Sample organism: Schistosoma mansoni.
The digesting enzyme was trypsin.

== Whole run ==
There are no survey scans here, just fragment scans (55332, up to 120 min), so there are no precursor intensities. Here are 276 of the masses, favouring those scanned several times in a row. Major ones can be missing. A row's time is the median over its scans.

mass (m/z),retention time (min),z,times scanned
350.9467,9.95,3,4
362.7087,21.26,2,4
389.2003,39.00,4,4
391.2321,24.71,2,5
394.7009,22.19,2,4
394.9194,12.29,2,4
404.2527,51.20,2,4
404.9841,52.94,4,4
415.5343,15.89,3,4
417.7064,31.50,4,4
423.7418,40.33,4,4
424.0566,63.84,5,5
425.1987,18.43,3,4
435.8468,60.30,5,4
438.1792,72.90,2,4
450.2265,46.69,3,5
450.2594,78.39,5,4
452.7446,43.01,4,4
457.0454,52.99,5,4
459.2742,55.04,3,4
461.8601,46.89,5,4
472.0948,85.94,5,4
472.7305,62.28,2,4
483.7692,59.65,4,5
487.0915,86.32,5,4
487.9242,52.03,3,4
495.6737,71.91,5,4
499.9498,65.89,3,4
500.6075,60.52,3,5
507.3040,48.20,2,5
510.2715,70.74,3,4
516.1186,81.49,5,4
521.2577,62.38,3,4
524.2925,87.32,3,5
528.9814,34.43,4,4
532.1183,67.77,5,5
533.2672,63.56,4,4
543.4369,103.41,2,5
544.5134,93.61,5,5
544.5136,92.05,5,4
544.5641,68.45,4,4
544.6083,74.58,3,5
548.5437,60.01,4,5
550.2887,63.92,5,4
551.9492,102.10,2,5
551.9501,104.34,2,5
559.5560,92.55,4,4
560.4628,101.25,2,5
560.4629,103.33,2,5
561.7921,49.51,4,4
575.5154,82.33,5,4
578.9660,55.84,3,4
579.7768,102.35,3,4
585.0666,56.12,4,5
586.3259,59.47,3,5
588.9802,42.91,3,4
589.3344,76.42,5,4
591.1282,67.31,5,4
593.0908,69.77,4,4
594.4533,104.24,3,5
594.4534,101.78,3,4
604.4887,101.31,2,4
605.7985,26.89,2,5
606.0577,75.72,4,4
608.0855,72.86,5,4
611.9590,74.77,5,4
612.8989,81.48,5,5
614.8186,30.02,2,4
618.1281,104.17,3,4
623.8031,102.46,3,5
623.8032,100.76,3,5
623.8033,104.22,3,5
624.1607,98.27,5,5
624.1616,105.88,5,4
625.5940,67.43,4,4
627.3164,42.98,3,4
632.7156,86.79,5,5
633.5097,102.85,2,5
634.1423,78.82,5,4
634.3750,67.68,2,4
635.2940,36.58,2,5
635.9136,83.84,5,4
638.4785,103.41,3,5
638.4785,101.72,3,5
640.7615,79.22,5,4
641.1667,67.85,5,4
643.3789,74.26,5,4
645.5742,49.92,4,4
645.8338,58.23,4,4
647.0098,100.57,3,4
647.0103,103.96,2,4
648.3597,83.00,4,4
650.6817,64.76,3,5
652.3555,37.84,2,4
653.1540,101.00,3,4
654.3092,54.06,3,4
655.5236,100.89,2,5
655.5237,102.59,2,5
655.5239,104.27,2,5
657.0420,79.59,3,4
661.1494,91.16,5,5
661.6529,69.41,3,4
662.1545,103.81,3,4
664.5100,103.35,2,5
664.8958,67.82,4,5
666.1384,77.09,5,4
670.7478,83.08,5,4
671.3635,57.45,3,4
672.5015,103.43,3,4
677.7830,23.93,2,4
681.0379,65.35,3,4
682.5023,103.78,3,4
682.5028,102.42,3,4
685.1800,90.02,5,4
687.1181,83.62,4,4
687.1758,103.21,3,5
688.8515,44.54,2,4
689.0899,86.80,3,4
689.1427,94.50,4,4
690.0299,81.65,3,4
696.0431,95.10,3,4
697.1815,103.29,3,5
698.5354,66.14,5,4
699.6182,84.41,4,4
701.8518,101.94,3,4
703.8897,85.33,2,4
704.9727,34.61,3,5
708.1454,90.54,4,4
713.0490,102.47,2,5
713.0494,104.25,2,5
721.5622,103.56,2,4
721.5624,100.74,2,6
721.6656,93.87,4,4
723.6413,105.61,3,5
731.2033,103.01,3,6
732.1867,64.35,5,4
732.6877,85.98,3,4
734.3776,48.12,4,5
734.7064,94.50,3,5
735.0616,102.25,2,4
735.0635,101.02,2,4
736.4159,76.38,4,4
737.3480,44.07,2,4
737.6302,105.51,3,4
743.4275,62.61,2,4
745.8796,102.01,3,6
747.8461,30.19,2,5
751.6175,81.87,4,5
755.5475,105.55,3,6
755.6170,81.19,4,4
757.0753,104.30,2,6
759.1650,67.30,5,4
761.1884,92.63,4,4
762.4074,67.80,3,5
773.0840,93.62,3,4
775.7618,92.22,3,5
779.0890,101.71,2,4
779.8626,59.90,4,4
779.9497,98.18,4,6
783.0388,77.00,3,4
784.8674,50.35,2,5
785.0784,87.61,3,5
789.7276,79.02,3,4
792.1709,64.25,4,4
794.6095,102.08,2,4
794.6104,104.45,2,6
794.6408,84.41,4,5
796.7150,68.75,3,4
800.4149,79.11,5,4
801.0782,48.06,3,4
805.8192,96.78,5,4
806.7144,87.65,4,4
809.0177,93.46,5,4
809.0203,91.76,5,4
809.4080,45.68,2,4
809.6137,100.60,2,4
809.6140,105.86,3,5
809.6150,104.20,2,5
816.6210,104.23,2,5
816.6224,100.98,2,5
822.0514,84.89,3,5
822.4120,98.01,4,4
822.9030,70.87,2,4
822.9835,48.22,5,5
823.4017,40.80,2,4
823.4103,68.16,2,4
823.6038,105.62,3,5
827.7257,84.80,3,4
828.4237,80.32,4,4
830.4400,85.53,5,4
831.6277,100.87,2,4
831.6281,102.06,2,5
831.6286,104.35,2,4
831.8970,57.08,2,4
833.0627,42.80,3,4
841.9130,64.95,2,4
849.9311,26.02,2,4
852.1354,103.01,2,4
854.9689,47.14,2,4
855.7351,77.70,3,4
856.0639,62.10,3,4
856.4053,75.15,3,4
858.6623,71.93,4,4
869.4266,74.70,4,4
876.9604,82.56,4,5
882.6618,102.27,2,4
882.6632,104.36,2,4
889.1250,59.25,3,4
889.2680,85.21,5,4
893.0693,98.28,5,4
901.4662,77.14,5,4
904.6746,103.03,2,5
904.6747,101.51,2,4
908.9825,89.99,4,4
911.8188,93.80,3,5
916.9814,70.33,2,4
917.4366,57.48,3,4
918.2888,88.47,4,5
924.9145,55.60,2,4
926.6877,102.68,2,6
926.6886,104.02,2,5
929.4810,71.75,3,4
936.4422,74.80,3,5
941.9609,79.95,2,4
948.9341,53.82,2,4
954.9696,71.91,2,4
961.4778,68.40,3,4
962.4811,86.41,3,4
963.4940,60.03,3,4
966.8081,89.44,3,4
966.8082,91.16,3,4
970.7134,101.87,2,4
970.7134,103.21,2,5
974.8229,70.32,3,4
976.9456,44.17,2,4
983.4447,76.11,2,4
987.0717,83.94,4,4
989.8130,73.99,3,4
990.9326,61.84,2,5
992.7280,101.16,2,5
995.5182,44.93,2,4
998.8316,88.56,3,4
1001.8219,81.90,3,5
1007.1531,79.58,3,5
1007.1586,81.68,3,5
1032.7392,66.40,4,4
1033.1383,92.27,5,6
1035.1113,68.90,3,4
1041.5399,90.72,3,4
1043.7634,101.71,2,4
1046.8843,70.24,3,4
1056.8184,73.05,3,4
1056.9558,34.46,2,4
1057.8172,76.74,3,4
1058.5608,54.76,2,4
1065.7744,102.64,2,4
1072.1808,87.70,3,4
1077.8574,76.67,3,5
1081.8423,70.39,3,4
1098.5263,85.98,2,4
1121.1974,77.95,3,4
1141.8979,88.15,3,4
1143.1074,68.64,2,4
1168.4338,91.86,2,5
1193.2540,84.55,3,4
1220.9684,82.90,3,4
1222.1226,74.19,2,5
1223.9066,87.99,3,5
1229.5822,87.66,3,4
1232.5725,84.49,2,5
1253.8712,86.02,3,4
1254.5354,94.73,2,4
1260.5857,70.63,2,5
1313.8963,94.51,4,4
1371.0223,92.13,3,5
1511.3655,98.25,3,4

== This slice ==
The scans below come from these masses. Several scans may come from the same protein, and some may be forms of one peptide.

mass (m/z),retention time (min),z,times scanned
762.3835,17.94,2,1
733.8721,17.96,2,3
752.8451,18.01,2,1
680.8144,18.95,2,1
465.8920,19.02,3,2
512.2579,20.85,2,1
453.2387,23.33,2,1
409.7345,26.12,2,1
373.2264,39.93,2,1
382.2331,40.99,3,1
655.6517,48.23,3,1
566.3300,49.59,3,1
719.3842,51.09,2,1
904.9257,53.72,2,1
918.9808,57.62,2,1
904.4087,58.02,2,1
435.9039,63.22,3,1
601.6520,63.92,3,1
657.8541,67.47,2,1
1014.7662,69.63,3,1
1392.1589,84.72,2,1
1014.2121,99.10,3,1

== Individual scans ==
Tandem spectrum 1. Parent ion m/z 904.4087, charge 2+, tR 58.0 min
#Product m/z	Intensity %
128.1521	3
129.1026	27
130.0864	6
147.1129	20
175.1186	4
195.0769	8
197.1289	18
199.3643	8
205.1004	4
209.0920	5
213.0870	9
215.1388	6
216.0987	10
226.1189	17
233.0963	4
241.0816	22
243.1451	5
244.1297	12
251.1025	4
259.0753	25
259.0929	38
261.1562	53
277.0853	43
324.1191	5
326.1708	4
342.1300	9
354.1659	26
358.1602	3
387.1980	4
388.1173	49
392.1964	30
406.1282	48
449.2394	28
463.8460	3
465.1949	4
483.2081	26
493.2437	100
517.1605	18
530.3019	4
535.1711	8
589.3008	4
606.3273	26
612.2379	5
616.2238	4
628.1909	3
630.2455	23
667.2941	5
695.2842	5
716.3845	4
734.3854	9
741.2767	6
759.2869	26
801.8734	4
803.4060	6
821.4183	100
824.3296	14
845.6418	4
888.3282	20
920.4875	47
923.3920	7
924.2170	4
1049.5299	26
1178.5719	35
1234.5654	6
Fragment annotation: 147.1129 -> y1, 261.1562 -> y2, 392.1964 -> y3, 493.2437 -> y4, 606.3273 -> y5, 734.3854 -> y6, 821.4183 -> y7, 920.4875 -> y8, 1049.5299 -> y9, 1178.5719 -> y10, 354.1659 -> b3, 483.2081 -> b4, 630.2455 -> b5, 759.2869 -> b6, 888.3282 -> b7, 129.1026 -> y1-H2O, 130.0864 -> y1-NH3, 243.1451 -> y2-H2O, 244.1297 -> y2-NH3, 589.3008 -> y5-NH3, 803.4060 -> y7-H2O, 465.1949 -> b4-H2O, 612.2379 -> b5-H2O, 695.2842 -> b6-CH4SO, 741.2767 -> b6-H2O, 824.3296 -> b7-CH4SO, 197.1289 -> a2, 326.1708 -> a3, 205.1004 -> int. TM-CO, 215.1388 -> int. IT, 216.0987 -> int. SQ, 233.0963 -> int. TM, 241.0816 -> int. EE-H2O, 259.0753 -> int. EM(+15.99)-H2O, 259.0929 -> int. EE, 277.0853 -> int. EM(+15.99), 358.1602 -> int. EEV, 388.1173 -> int. EEM(+15.99)-H2O, 406.1282 -> int. EEM(+15.99), 535.1711 -> int. EEM(+15.99)E
Peptide: (-17.03)-QLEEM(+15.99)EEVSQITMNK (confidence 99%)

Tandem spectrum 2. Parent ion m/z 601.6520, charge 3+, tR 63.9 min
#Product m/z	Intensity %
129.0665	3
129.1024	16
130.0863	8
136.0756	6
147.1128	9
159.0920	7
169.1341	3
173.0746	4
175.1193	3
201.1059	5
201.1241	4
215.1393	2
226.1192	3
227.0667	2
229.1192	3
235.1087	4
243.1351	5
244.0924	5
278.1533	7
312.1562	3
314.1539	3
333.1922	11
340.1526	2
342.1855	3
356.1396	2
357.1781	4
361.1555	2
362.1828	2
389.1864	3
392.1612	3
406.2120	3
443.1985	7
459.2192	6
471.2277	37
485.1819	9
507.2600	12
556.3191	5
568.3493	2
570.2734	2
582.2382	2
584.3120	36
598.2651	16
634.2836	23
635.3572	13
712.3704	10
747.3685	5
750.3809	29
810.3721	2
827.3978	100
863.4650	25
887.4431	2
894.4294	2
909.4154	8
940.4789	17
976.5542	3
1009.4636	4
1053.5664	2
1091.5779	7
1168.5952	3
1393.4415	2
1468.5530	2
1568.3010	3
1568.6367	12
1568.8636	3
Fragment annotation: 147.1128 -> y1, 278.1533 -> y2, 406.2120 -> y3, 507.2600 -> y4, 635.3572 -> y5, 750.3809 -> y6, 863.4650 -> y7, 976.5542 -> y8, 1091.5779 -> y9, 471.2277 -> b4, 584.3120 -> b5, 712.3704 -> b6, 827.3978 -> b7, 940.4789 -> b8, 1053.5664 -> b9, 1168.5952 -> b10, 129.1024 -> y1-H2O, 130.0863 -> y1-NH3, 389.1864 -> y3-NH3, 342.1855 -> b3-H2O, 810.3721 -> b7-NH3, 556.3191 -> a5, 201.1241 -> int. DL-CO, 229.1192 -> int. DL, 244.0924 -> int. QD, 357.1781 -> int. LQD, 361.1555 -> int. TQM
Peptide: M(+15.99)VLE(-18.01)LQDLLDKTQMK (confidence 80%)

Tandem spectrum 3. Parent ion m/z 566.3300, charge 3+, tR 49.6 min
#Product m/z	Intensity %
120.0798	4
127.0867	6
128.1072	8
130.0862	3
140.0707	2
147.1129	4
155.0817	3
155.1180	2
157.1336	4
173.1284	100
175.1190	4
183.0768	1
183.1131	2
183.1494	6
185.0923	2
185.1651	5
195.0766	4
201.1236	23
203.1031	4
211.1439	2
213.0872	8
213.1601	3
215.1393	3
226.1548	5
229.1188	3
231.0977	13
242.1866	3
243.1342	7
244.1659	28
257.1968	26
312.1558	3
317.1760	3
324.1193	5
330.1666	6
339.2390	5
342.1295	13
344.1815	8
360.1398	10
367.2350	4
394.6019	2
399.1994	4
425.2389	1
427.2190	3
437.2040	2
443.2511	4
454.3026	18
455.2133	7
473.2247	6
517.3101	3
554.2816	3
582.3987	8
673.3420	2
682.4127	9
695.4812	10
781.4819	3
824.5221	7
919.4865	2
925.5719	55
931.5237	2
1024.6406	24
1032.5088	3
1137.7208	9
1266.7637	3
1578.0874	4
Fragment annotation: 147.1129 -> y1, 244.1659 -> y2, 454.3026 -> y4, 582.3987 -> y5, 695.4812 -> y6, 824.5221 -> y7, 925.5719 -> y8, 1024.6406 -> y9, 1137.7208 -> y10, 1266.7637 -> y11, 201.1236 -> b2, 330.1666 -> b3, 673.3420 -> b6, 130.0862 -> y1-NH3, 226.1548 -> y2-H2O, 339.2390 -> y3-H2O, 183.1131 -> b2-H2O, 312.1558 -> b3-H2O, 173.1284 -> a2, 183.1494 -> int. PI-CO, 185.1651 -> int. LV-CO, 203.1031 -> int. ET-CO, 211.1439 -> int. PI, 213.0872 -> int. ET-H2O, 213.1601 -> int. LV, 215.1393 -> int. EL-CO, 229.1188 -> int. VE, 231.0977 -> int. ET, 242.1866 -> int. IK, 243.1342 -> int. EL, 342.1295 -> int. ETE-H2O, 344.1815 -> int. TEL, 360.1398 -> int. ETE, 443.2511 -> int. TELV, 473.2247 -> int. ETEL
Peptide: TVETELVTEIKPIPK (confidence 99%)

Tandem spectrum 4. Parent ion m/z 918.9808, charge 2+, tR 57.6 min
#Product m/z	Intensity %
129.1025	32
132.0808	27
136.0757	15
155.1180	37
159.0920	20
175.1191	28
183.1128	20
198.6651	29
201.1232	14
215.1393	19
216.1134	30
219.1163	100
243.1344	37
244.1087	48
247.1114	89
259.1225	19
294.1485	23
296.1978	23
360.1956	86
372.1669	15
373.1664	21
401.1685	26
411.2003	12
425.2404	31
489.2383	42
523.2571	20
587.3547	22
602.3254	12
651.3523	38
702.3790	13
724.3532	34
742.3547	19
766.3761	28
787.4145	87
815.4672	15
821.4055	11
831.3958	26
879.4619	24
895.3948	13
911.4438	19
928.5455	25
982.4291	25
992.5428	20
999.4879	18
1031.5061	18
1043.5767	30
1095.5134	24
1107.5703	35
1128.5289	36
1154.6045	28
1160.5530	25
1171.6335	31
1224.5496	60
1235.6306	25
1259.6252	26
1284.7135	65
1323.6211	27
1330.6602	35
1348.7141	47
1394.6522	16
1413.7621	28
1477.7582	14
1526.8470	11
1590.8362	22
Fragment annotation: 294.1485 -> y2, 523.2571 -> y4, 651.3523 -> y5, 766.3761 -> y6, 879.4619 -> y7, 992.5428 -> y8, 1107.5703 -> y9, 1235.6306 -> y10, 1348.7141 -> y11, 1477.7582 -> y12, 1590.8362 -> y13, 247.1114 -> b2, 360.1956 -> b3, 489.2383 -> b4, 602.3254 -> b5, 129.1025 -> y1-H2O, 587.3547 -> y5-CH4SO, 702.3790 -> y6-CH4SO, 815.4672 -> y7-CH4SO, 928.5455 -> y8-CH4SO, 1043.5767 -> y9-CH4SO, 1171.6335 -> y10-CH4SO, 1284.7135 -> y11-CH4SO, 1413.7621 -> y12-CH4SO, 1526.8470 -> y13-CH4SO, 787.4145 -> y13-NH3²⁺, 183.1128 -> b2-CH4SO, 296.1978 -> b3-CH4SO, 425.2404 -> b4-CH4SO, 219.1163 -> a2
Peptide: M(+15.99)VLELQDLLDKTQM(+15.99)K (confidence 99%)
Likely also present: AYHEQLSVAEITNAC(+57.02)FEPANQMVK [z=3] - 372.1669 -> b3, 742.3547 -> b6, 999.4879 -> b9, 1128.5289 -> b10

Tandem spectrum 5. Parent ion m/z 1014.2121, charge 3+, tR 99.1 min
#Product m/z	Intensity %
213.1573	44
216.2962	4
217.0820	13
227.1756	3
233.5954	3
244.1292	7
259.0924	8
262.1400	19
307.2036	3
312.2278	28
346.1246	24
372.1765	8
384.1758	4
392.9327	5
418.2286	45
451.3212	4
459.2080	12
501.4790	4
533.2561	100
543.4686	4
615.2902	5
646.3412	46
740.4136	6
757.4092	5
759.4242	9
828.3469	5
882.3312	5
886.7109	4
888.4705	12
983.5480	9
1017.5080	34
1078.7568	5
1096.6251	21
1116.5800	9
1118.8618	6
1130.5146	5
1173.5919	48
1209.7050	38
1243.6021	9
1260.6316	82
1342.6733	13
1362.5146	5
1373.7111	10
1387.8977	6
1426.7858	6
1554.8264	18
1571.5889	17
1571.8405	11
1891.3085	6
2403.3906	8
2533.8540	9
Fragment annotation: 262.1400 -> y2, 418.2286 -> y4, 533.2561 -> y5, 646.3412 -> y6, 759.4242 -> y7, 888.4705 -> y8, 1017.5080 -> y9, 1116.5800 -> y10, 1173.5919 -> y11, 1260.6316 -> y12, 1373.7111 -> y13, 213.1573 -> b2, 312.2278 -> b3, 740.4136 -> b7, 983.5480 -> b9, 1096.6251 -> b10, 1209.7050 -> b11, 1554.8264 -> b14, 244.1292 -> y2-H2O, 1243.6021 -> y12-NH3, 217.0820 -> int. SE, 227.1756 -> int. LL, 259.0924 -> int. EE, 346.1246 -> int. SEE, 372.1765 -> int. EEL, 459.2080 -> int. LSEE
Peptide: IVVLDEADKLLSEELISGVEEILN(+0.98)GVDK (confidence 99%)

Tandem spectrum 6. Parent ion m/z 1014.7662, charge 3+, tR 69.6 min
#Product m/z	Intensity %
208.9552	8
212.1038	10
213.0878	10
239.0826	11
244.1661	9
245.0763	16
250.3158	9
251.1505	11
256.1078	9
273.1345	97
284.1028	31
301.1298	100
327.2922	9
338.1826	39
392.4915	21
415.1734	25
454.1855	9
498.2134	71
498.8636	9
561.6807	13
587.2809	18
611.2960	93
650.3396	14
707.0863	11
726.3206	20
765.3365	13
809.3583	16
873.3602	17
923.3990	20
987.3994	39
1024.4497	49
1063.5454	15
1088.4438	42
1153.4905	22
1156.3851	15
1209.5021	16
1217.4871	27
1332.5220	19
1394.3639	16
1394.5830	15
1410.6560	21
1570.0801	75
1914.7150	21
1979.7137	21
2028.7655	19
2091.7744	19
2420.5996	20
Fragment annotation: 338.1826 -> y2, 498.2134 -> y3, 611.2960 -> y4, 726.3206 -> y5, 873.3602 -> y6, 987.3994 -> y7, 1088.4438 -> y8, 1217.4871 -> y9, 1332.5220 -> y10, 1979.7137 -> y16, 301.1298 -> b2, 415.1734 -> b3, 1063.5454 -> b8, 809.3583 -> y6-CH4SO, 923.3990 -> y7-CH4SO, 1024.4497 -> y8-CH4SO, 1153.4905 -> y9-CH4SO, 284.1028 -> b2-NH3, 273.1345 -> a2, 245.0763 -> int. ED, 251.1505 -> int. LH
Peptide: NWNWVLHLGSVDC(+57.02)EDETNM(+15.99)DLC(+57.02)YR (confidence 99%)

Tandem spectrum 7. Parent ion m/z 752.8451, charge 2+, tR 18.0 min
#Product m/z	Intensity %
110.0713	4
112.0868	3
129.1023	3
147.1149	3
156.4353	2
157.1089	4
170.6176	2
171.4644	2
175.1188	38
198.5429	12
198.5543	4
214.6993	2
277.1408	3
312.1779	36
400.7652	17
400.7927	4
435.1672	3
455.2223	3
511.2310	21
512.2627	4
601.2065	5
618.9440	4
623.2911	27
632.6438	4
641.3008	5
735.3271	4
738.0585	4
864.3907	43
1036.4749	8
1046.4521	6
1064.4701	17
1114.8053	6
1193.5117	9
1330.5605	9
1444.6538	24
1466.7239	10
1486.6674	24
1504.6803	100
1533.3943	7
Fragment annotation: -
Peptide: unidentified

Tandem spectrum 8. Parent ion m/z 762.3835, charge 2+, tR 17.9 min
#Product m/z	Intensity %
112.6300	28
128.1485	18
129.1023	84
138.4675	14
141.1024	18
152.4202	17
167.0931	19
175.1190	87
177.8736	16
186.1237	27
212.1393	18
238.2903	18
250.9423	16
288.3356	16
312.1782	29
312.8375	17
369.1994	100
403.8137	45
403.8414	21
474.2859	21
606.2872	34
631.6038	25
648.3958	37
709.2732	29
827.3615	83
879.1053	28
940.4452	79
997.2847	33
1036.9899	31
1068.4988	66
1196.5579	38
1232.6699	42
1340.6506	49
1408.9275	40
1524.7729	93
Fragment annotation: 175.1190 -> y1, 369.1994 -> y2, 827.3615 -> y6, 940.4452 -> y7, 1068.4988 -> y8, 1196.5579 -> y9
Peptide: KAQQQIEEAEH(+57.02)R (confidence 70%)

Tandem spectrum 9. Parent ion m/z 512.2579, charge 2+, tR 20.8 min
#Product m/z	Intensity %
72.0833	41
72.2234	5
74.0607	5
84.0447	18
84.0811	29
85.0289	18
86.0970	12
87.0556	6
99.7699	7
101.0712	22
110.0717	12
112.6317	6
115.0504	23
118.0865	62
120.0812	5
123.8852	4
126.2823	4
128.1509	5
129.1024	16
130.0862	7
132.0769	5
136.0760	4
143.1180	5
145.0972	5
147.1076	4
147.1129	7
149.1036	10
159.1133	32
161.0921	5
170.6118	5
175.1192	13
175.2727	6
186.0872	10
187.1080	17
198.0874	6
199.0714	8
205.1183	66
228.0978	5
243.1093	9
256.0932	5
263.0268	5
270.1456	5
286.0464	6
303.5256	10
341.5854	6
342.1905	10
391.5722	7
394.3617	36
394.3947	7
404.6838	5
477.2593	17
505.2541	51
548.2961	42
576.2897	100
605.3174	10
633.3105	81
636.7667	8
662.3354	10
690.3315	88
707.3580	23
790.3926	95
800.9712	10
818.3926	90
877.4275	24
Fragment annotation: 118.0865 -> y1, 205.1183 -> y2, 342.1905 -> b3, 505.2541 -> b4, 576.2897 -> b5, 633.3105 -> b6, 690.3315 -> b7, 818.3926 -> b8, 187.1080 -> y2-H2O, 477.2593 -> a4, 548.2961 -> a5, 605.3174 -> a6, 662.3354 -> a7, 790.3926 -> a8, 87.0556 -> int. GG-CO, 115.0504 -> int. GG, 186.0872 -> int. GQ, 243.1093 -> int. GGQ, 84.0447 -> immonium Q-NH3, 101.0712 -> immonium Q, 136.0760 -> immonium Y
Peptide: RGQYAGGQSV with an M+1 precursor (confidence 99%)

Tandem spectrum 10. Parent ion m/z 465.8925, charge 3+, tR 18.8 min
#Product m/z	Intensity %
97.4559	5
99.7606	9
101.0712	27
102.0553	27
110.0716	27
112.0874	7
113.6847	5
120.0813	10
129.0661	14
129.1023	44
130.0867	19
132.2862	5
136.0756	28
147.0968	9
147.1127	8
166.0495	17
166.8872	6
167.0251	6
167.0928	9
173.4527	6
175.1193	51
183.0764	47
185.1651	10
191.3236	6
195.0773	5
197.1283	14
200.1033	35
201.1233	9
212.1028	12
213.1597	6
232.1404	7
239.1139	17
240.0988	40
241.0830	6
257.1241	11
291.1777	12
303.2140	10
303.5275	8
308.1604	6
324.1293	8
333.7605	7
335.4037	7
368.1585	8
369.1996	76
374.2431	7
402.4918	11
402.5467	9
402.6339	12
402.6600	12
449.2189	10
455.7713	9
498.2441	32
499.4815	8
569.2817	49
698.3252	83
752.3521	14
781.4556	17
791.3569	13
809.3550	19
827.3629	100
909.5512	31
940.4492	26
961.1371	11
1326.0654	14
Fragment annotation: 175.1193 -> y1, 369.1996 -> y2, 498.2441 -> y3, 569.2817 -> y4, 698.3252 -> y5, 827.3629 -> y6, 940.4492 -> y7, 200.1033 -> b2, 809.3550 -> y6-H2O, 183.0764 -> b2-NH3, 257.1241 -> int. QQ, 324.1293 -> int. EH(+57.02), 101.0712 -> immonium Q, 102.0553 -> immonium E, 110.0716 -> immonium H, 112.0874 -> immonium R-NH3
Peptide: AQQQIEEAEH(+57.02)R (confidence 75%)

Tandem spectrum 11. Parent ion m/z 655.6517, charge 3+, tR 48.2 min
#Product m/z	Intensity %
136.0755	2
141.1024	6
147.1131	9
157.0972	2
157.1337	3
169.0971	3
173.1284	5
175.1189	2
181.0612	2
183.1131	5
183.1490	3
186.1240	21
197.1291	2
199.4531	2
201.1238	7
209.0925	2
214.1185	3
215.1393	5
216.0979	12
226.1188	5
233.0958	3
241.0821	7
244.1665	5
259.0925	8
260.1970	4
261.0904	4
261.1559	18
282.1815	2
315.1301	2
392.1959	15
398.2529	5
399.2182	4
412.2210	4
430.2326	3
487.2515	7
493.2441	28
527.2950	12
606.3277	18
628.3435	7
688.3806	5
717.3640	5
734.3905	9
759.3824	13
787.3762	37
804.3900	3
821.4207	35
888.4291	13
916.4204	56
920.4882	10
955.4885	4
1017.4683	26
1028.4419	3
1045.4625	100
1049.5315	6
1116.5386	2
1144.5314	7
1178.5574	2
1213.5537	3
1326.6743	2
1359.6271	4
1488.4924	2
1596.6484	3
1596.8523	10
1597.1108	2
Compared with scan 1, the neutral mass is about 157.13 Da heavier. The peaks in common include scan 1's y2, y3, y4, y5, y6, y7, y8 and y9. Shifted by that mass: that scan's b5 to 787.3762 (b6 here), b6 to 916.4204 (b7 here), b7 to 1045.4625 (b8 here).
Fragment annotation: 147.1131 -> y1, 261.1559 -> y2, 392.1959 -> y3, 493.2441 -> y4, 606.3277 -> y5, 734.3905 -> y6, 821.4207 -> y7, 920.4882 -> y8, 1049.5315 -> y9, 398.2529 -> b3, 527.2950 -> b4, 787.3762 -> b6, 916.4204 -> b7, 1045.4625 -> b8, 1144.5314 -> b9, 1359.6271 -> b11, 717.3640 -> y6-NH3, 804.3900 -> y7-NH3, 1028.4419 -> b8-NH3, 1213.5537 -> b10-H2O, 759.3824 -> a6, 888.4291 -> a7, 1017.4683 -> a8, 1116.5386 -> a9, 197.1291 -> int. IT-H2O, 215.1393 -> int. IT, 216.0979 -> int. SQ, 233.0958 -> int. TM, 241.0821 -> int. EE-H2O, 259.0925 -> int. EE, 261.0904 -> int. EM, 430.2326 -> int. SQIT
Peptide: RQLEEMEEVSQITMNK (confidence 99%)

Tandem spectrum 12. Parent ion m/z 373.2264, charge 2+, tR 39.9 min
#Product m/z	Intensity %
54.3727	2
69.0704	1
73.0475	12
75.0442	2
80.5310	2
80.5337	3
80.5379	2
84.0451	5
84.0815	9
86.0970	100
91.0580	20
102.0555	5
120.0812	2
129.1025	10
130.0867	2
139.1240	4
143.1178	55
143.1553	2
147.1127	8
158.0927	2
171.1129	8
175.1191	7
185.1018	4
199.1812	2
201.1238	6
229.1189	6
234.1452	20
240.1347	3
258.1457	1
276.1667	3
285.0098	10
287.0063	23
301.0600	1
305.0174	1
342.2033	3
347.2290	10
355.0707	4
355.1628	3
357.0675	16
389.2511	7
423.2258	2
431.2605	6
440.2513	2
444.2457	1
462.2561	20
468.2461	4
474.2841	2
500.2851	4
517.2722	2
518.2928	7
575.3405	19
Fragment annotation: 147.1127 -> y1, 234.1452 -> y2, 347.2290 -> y3, 462.2561 -> y4, 575.3405 -> y5, 171.1129 -> b2, 129.1025 -> y1-H2O, 130.0867 -> y1-NH3, 444.2457 -> y4-H2O, 143.1178 -> a2, 201.1238 -> int. IS, 229.1189 -> int. ID, 342.2033 -> int. LID, 84.0815 -> immonium K-NH3, 86.0970 -> immonium L/I
Peptide: GLIDISK (confidence 99%)

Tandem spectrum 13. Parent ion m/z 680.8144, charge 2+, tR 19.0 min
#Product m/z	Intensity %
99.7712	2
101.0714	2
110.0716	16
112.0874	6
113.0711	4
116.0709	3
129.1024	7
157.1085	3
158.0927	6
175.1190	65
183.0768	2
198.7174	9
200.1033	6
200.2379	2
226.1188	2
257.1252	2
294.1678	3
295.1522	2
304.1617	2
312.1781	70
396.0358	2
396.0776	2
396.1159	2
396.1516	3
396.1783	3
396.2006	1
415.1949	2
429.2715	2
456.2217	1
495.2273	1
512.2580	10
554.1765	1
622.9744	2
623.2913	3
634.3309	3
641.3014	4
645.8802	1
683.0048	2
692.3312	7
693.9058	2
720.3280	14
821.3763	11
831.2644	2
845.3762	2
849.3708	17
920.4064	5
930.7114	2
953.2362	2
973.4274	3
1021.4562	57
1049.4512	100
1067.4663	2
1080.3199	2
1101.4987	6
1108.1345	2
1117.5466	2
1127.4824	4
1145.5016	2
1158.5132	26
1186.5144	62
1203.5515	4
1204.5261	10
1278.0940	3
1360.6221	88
Fragment annotation: 175.1190 -> y1, 312.1781 -> y2, 512.2580 -> y4, 641.3014 -> y5, 200.1033 -> b2, 456.2217 -> b4, 720.3280 -> b6, 849.3708 -> b7, 920.4064 -> b8, 1049.4512 -> b9, 1186.5144 -> b10, 157.1085 -> y1-H2O, 158.0927 -> y1-NH3, 294.1678 -> y2-H2O, 295.1522 -> y2-NH3, 495.2273 -> y4-NH3, 623.2913 -> y5-H2O, 183.0768 -> b2-NH3, 692.3312 -> a6, 821.3763 -> a7, 1021.4562 -> a9, 1158.5132 -> a10, 1360.6221 -> prec, 257.1252 -> int. QQ, 101.0714 -> immonium Q, 110.0716 -> immonium H, 112.0874 -> immonium R-NH3
Peptide: AQQQIEEAEHR, carrying a sodium ion in place of a proton (+21.982 Da) at an undetermined site (confidence 90%)

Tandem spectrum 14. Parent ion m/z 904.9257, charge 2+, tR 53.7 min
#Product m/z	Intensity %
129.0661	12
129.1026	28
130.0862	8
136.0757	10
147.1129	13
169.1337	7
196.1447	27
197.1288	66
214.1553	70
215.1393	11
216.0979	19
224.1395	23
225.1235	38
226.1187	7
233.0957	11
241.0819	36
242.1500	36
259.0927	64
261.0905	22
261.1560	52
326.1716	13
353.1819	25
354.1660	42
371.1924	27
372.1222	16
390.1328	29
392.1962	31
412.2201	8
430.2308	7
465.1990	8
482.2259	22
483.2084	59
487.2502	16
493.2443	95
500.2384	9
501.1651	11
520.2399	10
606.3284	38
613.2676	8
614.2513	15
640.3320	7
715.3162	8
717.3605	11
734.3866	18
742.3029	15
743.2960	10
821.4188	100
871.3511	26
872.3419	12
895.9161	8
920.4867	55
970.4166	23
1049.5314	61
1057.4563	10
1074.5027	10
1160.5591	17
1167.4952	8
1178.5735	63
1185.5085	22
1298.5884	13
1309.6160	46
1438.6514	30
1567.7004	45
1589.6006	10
Compared with scan 11, this peptide measures about 156.10 Da lighter. Shared peaks include that scan's y2, y3, y4, y5, y6, y7, y8 and y9. Moved by the same mass: that scan's b3 to 242.1500 (b2 here), b4 to 371.1924 (b3 here).
Fragment annotation: 147.1129 -> y1, 261.1560 -> y2, 392.1962 -> y3, 493.2443 -> y4, 606.3284 -> y5, 734.3866 -> y6, 821.4188 -> y7, 920.4867 -> y8, 1049.5314 -> y9, 1178.5735 -> y10, 1309.6160 -> y11, 1438.6514 -> y12, 1567.7004 -> y13, 242.1500 -> b2, 371.1924 -> b3, 500.2384 -> b4, 129.1026 -> y1-H2O, 130.0862 -> y1-NH3, 717.3605 -> y6-NH3, 1160.5591 -> y10-H2O, 224.1395 -> b2-H2O, 225.1235 -> b2-NH3, 353.1819 -> b3-H2O, 354.1660 -> b3-NH3, 482.2259 -> b4-H2O, 483.2084 -> b4-NH3, 613.2676 -> b5-H2O, 614.2513 -> b5-NH3, 742.3029 -> b6-H2O, 743.2960 -> b6-NH3, 871.3511 -> b7-H2O, 872.3419 -> b7-NH3, 970.4166 -> b8-H2O, 1057.4563 -> b9-H2O, 1185.5085 -> b10-H2O, 1298.5884 -> b11-H2O, 214.1553 -> a2, 895.9161 -> prec-H2O²⁺, 197.1288 -> int. IT-H2O, 215.1393 -> int. IT, 216.0979 -> int. SQ, 233.0957 -> int. TM, 241.0819 -> int. EE-H2O, 259.0927 -> int. EE, 261.0905 -> int. EM, 372.1222 -> int. EEM-H2O, 390.1328 -> int. EEM, 430.2308 -> int. SQIT
Peptide: QLEEMEEVSQITMNK (confidence 99%)

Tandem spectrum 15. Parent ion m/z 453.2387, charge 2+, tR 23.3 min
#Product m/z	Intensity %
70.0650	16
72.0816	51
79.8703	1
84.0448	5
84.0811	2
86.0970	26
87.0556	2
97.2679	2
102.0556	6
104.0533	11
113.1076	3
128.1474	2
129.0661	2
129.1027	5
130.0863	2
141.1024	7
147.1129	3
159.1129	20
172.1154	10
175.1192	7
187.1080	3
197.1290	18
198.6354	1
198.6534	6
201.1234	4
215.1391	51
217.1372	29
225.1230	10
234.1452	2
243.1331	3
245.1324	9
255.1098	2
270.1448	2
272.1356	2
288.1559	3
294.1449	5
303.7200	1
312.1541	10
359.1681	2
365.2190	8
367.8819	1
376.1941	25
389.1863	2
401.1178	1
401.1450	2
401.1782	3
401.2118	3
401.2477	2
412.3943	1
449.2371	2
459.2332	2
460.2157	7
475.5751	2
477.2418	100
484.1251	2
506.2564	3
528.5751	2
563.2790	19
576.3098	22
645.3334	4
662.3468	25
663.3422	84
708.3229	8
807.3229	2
Fragment annotation: 175.1192 -> y1, 376.1941 -> y3, 477.2418 -> y4, 576.3098 -> y5, 663.3422 -> y6, 243.1331 -> b2, 272.1356 -> y2-NH3, 359.1681 -> y3-NH3, 459.2332 -> y4-H2O, 460.2157 -> y4-NH3, 645.3334 -> y6-H2O, 225.1230 -> b2-H2O, 312.1541 -> b3-H2O, 102.0556 -> a1, 215.1391 -> a2, 159.1129 -> int. SV-CO, 187.1080 -> int. SV, 201.1234 -> int. LS, 270.1448 -> int. SVT-H2O, 288.1559 -> int. SVT, 72.0816 -> immonium V, 84.0448 -> immonium E-H2O, 86.0970 -> immonium L/I, 87.0556 -> immonium N
Peptide: ELSVTSNR (confidence 99%)

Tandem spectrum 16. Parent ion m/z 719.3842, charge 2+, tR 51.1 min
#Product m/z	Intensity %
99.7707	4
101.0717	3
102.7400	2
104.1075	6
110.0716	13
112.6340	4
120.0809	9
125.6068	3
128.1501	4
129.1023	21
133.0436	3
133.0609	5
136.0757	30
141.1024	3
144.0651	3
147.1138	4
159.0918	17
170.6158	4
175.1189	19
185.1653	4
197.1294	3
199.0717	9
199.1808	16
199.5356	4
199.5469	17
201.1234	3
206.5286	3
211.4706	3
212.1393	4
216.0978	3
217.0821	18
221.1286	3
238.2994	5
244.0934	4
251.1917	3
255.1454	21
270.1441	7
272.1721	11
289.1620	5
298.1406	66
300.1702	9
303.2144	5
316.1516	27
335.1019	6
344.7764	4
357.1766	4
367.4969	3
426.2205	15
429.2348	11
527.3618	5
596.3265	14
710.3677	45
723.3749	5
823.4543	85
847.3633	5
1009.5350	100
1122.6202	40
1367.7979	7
Fragment annotation: 175.1189 -> y1, 289.1620 -> y2, 426.2205 -> y3, 596.3265 -> y5, 710.3677 -> y6, 823.4543 -> y7, 1009.5350 -> y8, 1122.6202 -> y9, 217.0821 -> b2, 316.1516 -> b3, 429.2348 -> b4, 199.0717 -> b2-H2O, 298.1406 -> b3-H2O, 201.1234 -> int. TV, 300.1702 -> int. LW, 110.0716 -> immonium H, 159.0918 -> immonium W
Peptide: DTVLWLNAVHNR (confidence 99%)

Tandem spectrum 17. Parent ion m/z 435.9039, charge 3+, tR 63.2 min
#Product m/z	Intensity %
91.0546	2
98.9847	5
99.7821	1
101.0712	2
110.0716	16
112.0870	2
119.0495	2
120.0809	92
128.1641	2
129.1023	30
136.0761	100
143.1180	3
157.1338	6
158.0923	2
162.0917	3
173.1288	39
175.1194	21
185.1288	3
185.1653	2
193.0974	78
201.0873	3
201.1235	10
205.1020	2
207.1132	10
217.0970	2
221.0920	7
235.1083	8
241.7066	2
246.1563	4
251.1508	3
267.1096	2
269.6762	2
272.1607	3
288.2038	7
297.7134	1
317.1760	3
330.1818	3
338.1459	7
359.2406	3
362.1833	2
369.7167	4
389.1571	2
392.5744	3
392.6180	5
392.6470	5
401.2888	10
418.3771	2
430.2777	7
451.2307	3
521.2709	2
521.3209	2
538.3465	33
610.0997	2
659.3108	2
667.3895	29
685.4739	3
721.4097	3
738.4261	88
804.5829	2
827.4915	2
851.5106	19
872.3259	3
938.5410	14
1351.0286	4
Fragment annotation: 175.1194 -> y1, 288.2038 -> y2, 401.2888 -> y3, 538.3465 -> y4, 269.6762 -> y4²⁺, 667.3895 -> y5, 738.4261 -> y6, 369.7167 -> y6²⁺, 851.5106 -> y7, 938.5410 -> y8, 221.0920 -> b2, 158.0923 -> y1-NH3, 521.3209 -> y4-NH3, 193.0974 -> a2, 157.1338 -> int. IA-CO, 173.1288 -> int. SI-CO, 185.1288 -> int. IA, 201.0873 -> int. AE, 201.1235 -> int. SI, 207.1132 -> int. FS-CO, 217.0970 -> int. FS-H2O, 235.1083 -> int. FS, 251.1508 -> int. HL, 267.1096 -> int. EH, 272.1607 -> int. SIA, 338.1459 -> int. AEH, 451.2307 -> int. IAEH, 110.0716 -> immonium H, 112.0870 -> immonium R-NH3, 120.0809 -> immonium F, 136.0761 -> immonium Y
Peptide: GYFSIAEHLLR (confidence 99%)

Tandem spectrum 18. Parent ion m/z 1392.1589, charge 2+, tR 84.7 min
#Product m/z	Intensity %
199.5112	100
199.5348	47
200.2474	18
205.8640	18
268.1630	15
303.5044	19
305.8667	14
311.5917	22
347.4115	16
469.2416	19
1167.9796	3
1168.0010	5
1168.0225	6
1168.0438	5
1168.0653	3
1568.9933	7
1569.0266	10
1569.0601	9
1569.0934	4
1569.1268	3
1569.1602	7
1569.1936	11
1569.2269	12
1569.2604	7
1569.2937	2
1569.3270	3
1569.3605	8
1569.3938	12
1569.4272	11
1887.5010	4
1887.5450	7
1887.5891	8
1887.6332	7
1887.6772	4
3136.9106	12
Fragment annotation: -
Peptide: no confident match

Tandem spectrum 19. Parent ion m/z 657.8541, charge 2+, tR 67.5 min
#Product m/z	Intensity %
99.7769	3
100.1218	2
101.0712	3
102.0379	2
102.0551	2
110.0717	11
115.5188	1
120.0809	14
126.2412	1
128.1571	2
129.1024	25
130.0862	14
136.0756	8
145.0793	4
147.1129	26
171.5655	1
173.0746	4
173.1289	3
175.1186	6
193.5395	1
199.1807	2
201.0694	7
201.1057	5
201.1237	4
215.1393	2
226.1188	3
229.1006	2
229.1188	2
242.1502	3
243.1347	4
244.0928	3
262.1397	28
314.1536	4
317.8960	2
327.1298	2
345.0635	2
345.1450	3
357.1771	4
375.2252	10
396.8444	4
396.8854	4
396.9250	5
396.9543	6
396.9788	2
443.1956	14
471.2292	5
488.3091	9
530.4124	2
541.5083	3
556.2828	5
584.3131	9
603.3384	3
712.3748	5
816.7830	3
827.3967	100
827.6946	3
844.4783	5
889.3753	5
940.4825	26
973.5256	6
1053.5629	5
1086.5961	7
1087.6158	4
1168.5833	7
Fragment annotation: -
Peptide: unidentified

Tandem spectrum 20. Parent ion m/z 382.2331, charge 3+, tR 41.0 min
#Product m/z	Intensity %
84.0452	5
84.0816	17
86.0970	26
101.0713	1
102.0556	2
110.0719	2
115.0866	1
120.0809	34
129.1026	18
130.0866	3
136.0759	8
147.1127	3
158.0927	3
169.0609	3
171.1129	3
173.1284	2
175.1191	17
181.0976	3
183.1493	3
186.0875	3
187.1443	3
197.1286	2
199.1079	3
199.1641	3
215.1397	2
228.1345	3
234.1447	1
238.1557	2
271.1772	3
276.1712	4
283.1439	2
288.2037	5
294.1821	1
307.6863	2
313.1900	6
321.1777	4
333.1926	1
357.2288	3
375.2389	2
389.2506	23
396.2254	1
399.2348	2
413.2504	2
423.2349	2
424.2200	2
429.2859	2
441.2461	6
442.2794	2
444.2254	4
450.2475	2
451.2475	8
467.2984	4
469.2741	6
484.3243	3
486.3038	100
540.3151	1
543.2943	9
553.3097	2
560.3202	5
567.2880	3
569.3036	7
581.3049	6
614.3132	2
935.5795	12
Fragment annotation: 175.1191 -> y1, 288.2037 -> y2, 389.2506 -> y3, 486.3038 -> y4, 276.1712 -> b2, 375.2389 -> b3, 560.3202 -> b5, 158.0927 -> y1-NH3, 271.1772 -> y2-NH3, 469.2741 -> y4-NH3, 313.1900 -> y6-NH3²⁺, 357.2288 -> b3-H2O, 543.2943 -> b5-NH3, 171.1129 -> int. PT-CO, 181.0976 -> int. PT-H2O, 186.0875 -> int. QG, 187.1443 -> int. TL-CO, 197.1286 -> int. VP, 199.1079 -> int. PT, 215.1397 -> int. TL, 228.1345 -> int. VQ, 413.2504 -> int. KVQG, 84.0452 -> immonium Q-NH3, 84.0816 -> immonium K-NH3, 86.0970 -> immonium L/I, 101.0713 -> immonium Q, 120.0809 -> immonium F
Peptide: FKVQGVPTLR (confidence 99%)

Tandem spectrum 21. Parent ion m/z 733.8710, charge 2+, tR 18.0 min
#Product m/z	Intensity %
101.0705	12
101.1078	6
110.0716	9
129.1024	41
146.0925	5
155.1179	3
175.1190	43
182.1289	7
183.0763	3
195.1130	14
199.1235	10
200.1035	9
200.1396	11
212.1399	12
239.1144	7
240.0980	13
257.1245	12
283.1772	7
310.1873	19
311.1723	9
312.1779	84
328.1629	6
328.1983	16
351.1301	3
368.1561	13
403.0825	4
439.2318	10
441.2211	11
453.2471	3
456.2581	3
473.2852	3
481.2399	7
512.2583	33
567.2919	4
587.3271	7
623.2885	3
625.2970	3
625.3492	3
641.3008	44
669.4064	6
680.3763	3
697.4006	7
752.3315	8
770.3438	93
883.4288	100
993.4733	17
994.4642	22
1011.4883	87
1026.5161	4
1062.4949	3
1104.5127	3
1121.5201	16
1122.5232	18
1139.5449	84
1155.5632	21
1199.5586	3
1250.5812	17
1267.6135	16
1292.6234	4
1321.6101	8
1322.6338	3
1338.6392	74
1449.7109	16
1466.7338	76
Against scan 13, this peptide measures about 106.11 Da heavier. The peaks in common include that scan's y1, y2, y4 and y5. Shifted by that mass: that scan's b8 to 1026.5161 (b9 here), b9 to 1155.5632 (b10 here), b10 to 1292.6234 (b11 here).
Fragment annotation: 175.1190 -> y1, 312.1779 -> y2, 441.2211 -> y3, 512.2583 -> y4, 641.3008 -> y5, 770.3438 -> y6, 883.4288 -> y7, 1011.4883 -> y8, 1139.5449 -> y9, 1267.6135 -> y10, 1338.6392 -> y11, 200.1396 -> b2, 328.1983 -> b3, 456.2581 -> b4, 697.4006 -> b6, 1026.5161 -> b9, 1155.5632 -> b10, 1292.6234 -> b11, 623.2885 -> y5-H2O, 752.3315 -> y6-H2O, 993.4733 -> y8-H2O, 994.4642 -> y8-NH3, 1122.5232 -> y9-NH3, 1250.5812 -> y10-NH3, 625.2970 -> y10-H2O²⁺, 1321.6101 -> y11-NH3, 182.1289 -> b2-H2O, 310.1873 -> b3-H2O, 311.1723 -> b3-NH3, 439.2318 -> b4-NH3, 567.2919 -> b5-NH3, 680.3763 -> b6-NH3, 101.1078 -> a1, 669.4064 -> a6, 1466.7338 -> prec, 200.1035 -> int. AQ, 257.1245 -> int. QQ, 328.1629 -> int. AQQ, 101.0705 -> immonium Q, 110.0716 -> immonium H
Peptide: KAQQQIEEAEHR (confidence 99%)

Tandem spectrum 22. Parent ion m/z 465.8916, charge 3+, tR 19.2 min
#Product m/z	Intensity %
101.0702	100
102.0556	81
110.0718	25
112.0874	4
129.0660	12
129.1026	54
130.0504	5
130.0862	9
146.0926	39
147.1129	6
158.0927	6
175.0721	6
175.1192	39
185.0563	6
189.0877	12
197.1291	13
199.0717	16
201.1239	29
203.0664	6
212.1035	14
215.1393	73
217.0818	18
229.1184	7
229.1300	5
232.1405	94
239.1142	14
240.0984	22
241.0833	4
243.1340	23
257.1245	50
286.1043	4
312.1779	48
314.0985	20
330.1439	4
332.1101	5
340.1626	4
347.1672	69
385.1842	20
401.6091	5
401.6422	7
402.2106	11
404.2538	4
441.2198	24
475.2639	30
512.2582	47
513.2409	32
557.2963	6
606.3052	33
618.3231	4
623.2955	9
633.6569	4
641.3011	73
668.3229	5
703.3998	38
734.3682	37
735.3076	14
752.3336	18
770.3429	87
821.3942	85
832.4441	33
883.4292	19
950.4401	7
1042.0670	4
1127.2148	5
Against scan 13, the neutral mass is about 35.04 Da heavier. Recurring here: that scan's y1, y2, y4 and y5.
Fragment annotation: 175.1192 -> y1, 312.1779 -> y2, 441.2198 -> y3, 512.2582 -> y4, 641.3011 -> y5, 770.3429 -> y6, 883.4292 -> y7, 129.0660 -> b1, 257.1245 -> b2, 385.1842 -> b3, 513.2409 -> b4, 158.0927 -> y1-NH3, 623.2955 -> y5-H2O, 752.3336 -> y6-H2O, 239.1142 -> b2-H2O, 240.0984 -> b2-NH3, 101.0702 -> a1, 229.1300 -> a2, 215.1393 -> int. IE-CO, 243.1340 -> int. IE, 102.0556 -> immonium E, 110.0718 -> immonium H, 112.0874 -> immonium R-NH3
Peptide: (+57.02)-AQQQIEEAEHR (confidence 85%)

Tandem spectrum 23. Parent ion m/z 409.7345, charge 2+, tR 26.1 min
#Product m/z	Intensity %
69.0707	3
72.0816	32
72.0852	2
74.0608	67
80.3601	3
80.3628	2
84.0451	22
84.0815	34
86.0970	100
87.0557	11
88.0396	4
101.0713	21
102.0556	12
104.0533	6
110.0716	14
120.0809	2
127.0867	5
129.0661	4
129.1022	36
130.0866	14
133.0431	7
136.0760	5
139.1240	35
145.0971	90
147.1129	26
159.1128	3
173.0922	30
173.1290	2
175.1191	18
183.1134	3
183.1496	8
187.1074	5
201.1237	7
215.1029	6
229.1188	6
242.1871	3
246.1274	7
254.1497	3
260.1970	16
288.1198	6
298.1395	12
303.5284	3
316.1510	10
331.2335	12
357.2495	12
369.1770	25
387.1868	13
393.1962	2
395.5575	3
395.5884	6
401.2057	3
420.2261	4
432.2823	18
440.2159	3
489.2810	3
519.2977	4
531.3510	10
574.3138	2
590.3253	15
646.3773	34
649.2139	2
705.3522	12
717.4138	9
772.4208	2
Fragment annotation: 147.1129 -> y1, 260.1970 -> y2, 331.2335 -> y3, 432.2823 -> y4, 531.3510 -> y5, 646.3773 -> y6, 717.4138 -> y7, 173.0922 -> b2, 288.1198 -> b3, 387.1868 -> b4, 129.1022 -> y1-H2O, 130.0866 -> y1-NH3, 242.1871 -> y2-H2O, 369.1770 -> b4-H2O, 74.0608 -> a1, 145.0971 -> a2, 173.1290 -> int. VT-CO, 183.1134 -> int. VT-H2O, 187.1074 -> int. DV-CO, 201.1237 -> int. VT, 215.1029 -> int. DV, 298.1395 -> int. DVT-H2O, 316.1510 -> int. DVT, 72.0816 -> immonium V, 84.0815 -> immonium K-NH3, 86.0970 -> immonium L/I, 88.0396 -> immonium D
Peptide: TADVTALK (confidence 99%)

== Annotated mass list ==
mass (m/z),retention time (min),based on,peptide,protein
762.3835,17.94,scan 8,KAQQQIEEAEH(+57.02)R (uncertain),"Paramyosin (P06198), if the peptide is right"
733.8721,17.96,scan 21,KAQQQIEEAEHR,Paramyosin (P06198)
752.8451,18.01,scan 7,unknown,-
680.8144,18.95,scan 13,AQQQIEEAEHR with a sodium ion in place of a proton (+21.982 Da); the site is not settled,Paramyosin (P06198)
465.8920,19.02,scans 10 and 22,(+57.02)-AQQQIEEAEHR,Paramyosin (P06198)
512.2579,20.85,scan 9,RGQYAGGQSV with an M+1 precursor,Sulfhydryl oxidase (A0A5K4FC78)
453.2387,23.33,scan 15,ELSVTSNR,Paramyosin (P06198)
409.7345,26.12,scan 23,TADVTALK,RNA helicase (A0A3Q0KVF3)
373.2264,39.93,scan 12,GLIDISK,RNA helicase (A0A3Q0KVF3)
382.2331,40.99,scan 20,FKVQGVPTLR,Sulfhydryl oxidase (A0A5K4FC78)
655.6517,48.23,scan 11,RQLEEMEEVSQITMNK,Paramyosin (P06198)
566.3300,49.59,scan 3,TVETELVTEIKPIPK,RNA helicase (A0A3Q0KVF3)
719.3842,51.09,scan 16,DTVLWLNAVHNR,Sulfhydryl oxidase (A0A5K4FC78)
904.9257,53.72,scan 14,QLEEMEEVSQITMNK,Paramyosin (P06198)
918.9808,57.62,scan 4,M(+15.99)VLELQDLLDKTQM(+15.99)K,Paramyosin (P06198)
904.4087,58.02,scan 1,(-17.03)-QLEEM(+15.99)EEVSQITMNK,Paramyosin (P06198)
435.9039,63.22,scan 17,GYFSIAEHLLR,DUF1907 domain-containing protein (G4VMN6)
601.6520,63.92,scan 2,M(+15.99)VLE(-18.01)LQDLLDKTQMK (uncertain),"Paramyosin (P06198), if the peptide is right"
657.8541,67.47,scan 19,unknown,-
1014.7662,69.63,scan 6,NWNWVLHLGSVDC(+57.02)EDETNM(+15.99)DLC(+57.02)YR,Sulfhydryl oxidase (A0A5K4FC78)
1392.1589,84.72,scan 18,unknown,-
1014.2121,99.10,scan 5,IVVLDEADKLLSEELISGVEEILN(+0.98)GVDK,RNA helicase (A0A3Q0KVF3)

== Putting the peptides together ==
- Scans 1, 4, 11, 13, 14, 15, 21 and 22: 6 peptides of Paramyosin (P06198). These scans cover residues 777-791, 797-812, 815-826 and 851-858 of its 866 residues. Scans 2, 8 and 10 may belong here too.
- Scans 3, 5, 12 and 23: 4 peptides of RNA helicase (A0A3Q0KVF3). These scans cover residues 32-39, 177-183, 186-213 and 392-406 of its 449 residues.
- Scans 6, 9, 16 and 20: 4 peptides of Sulfhydryl oxidase (A0A5K4FC78). These scans cover residues 77-110, 446-457 and 581-590 of its 590 residues.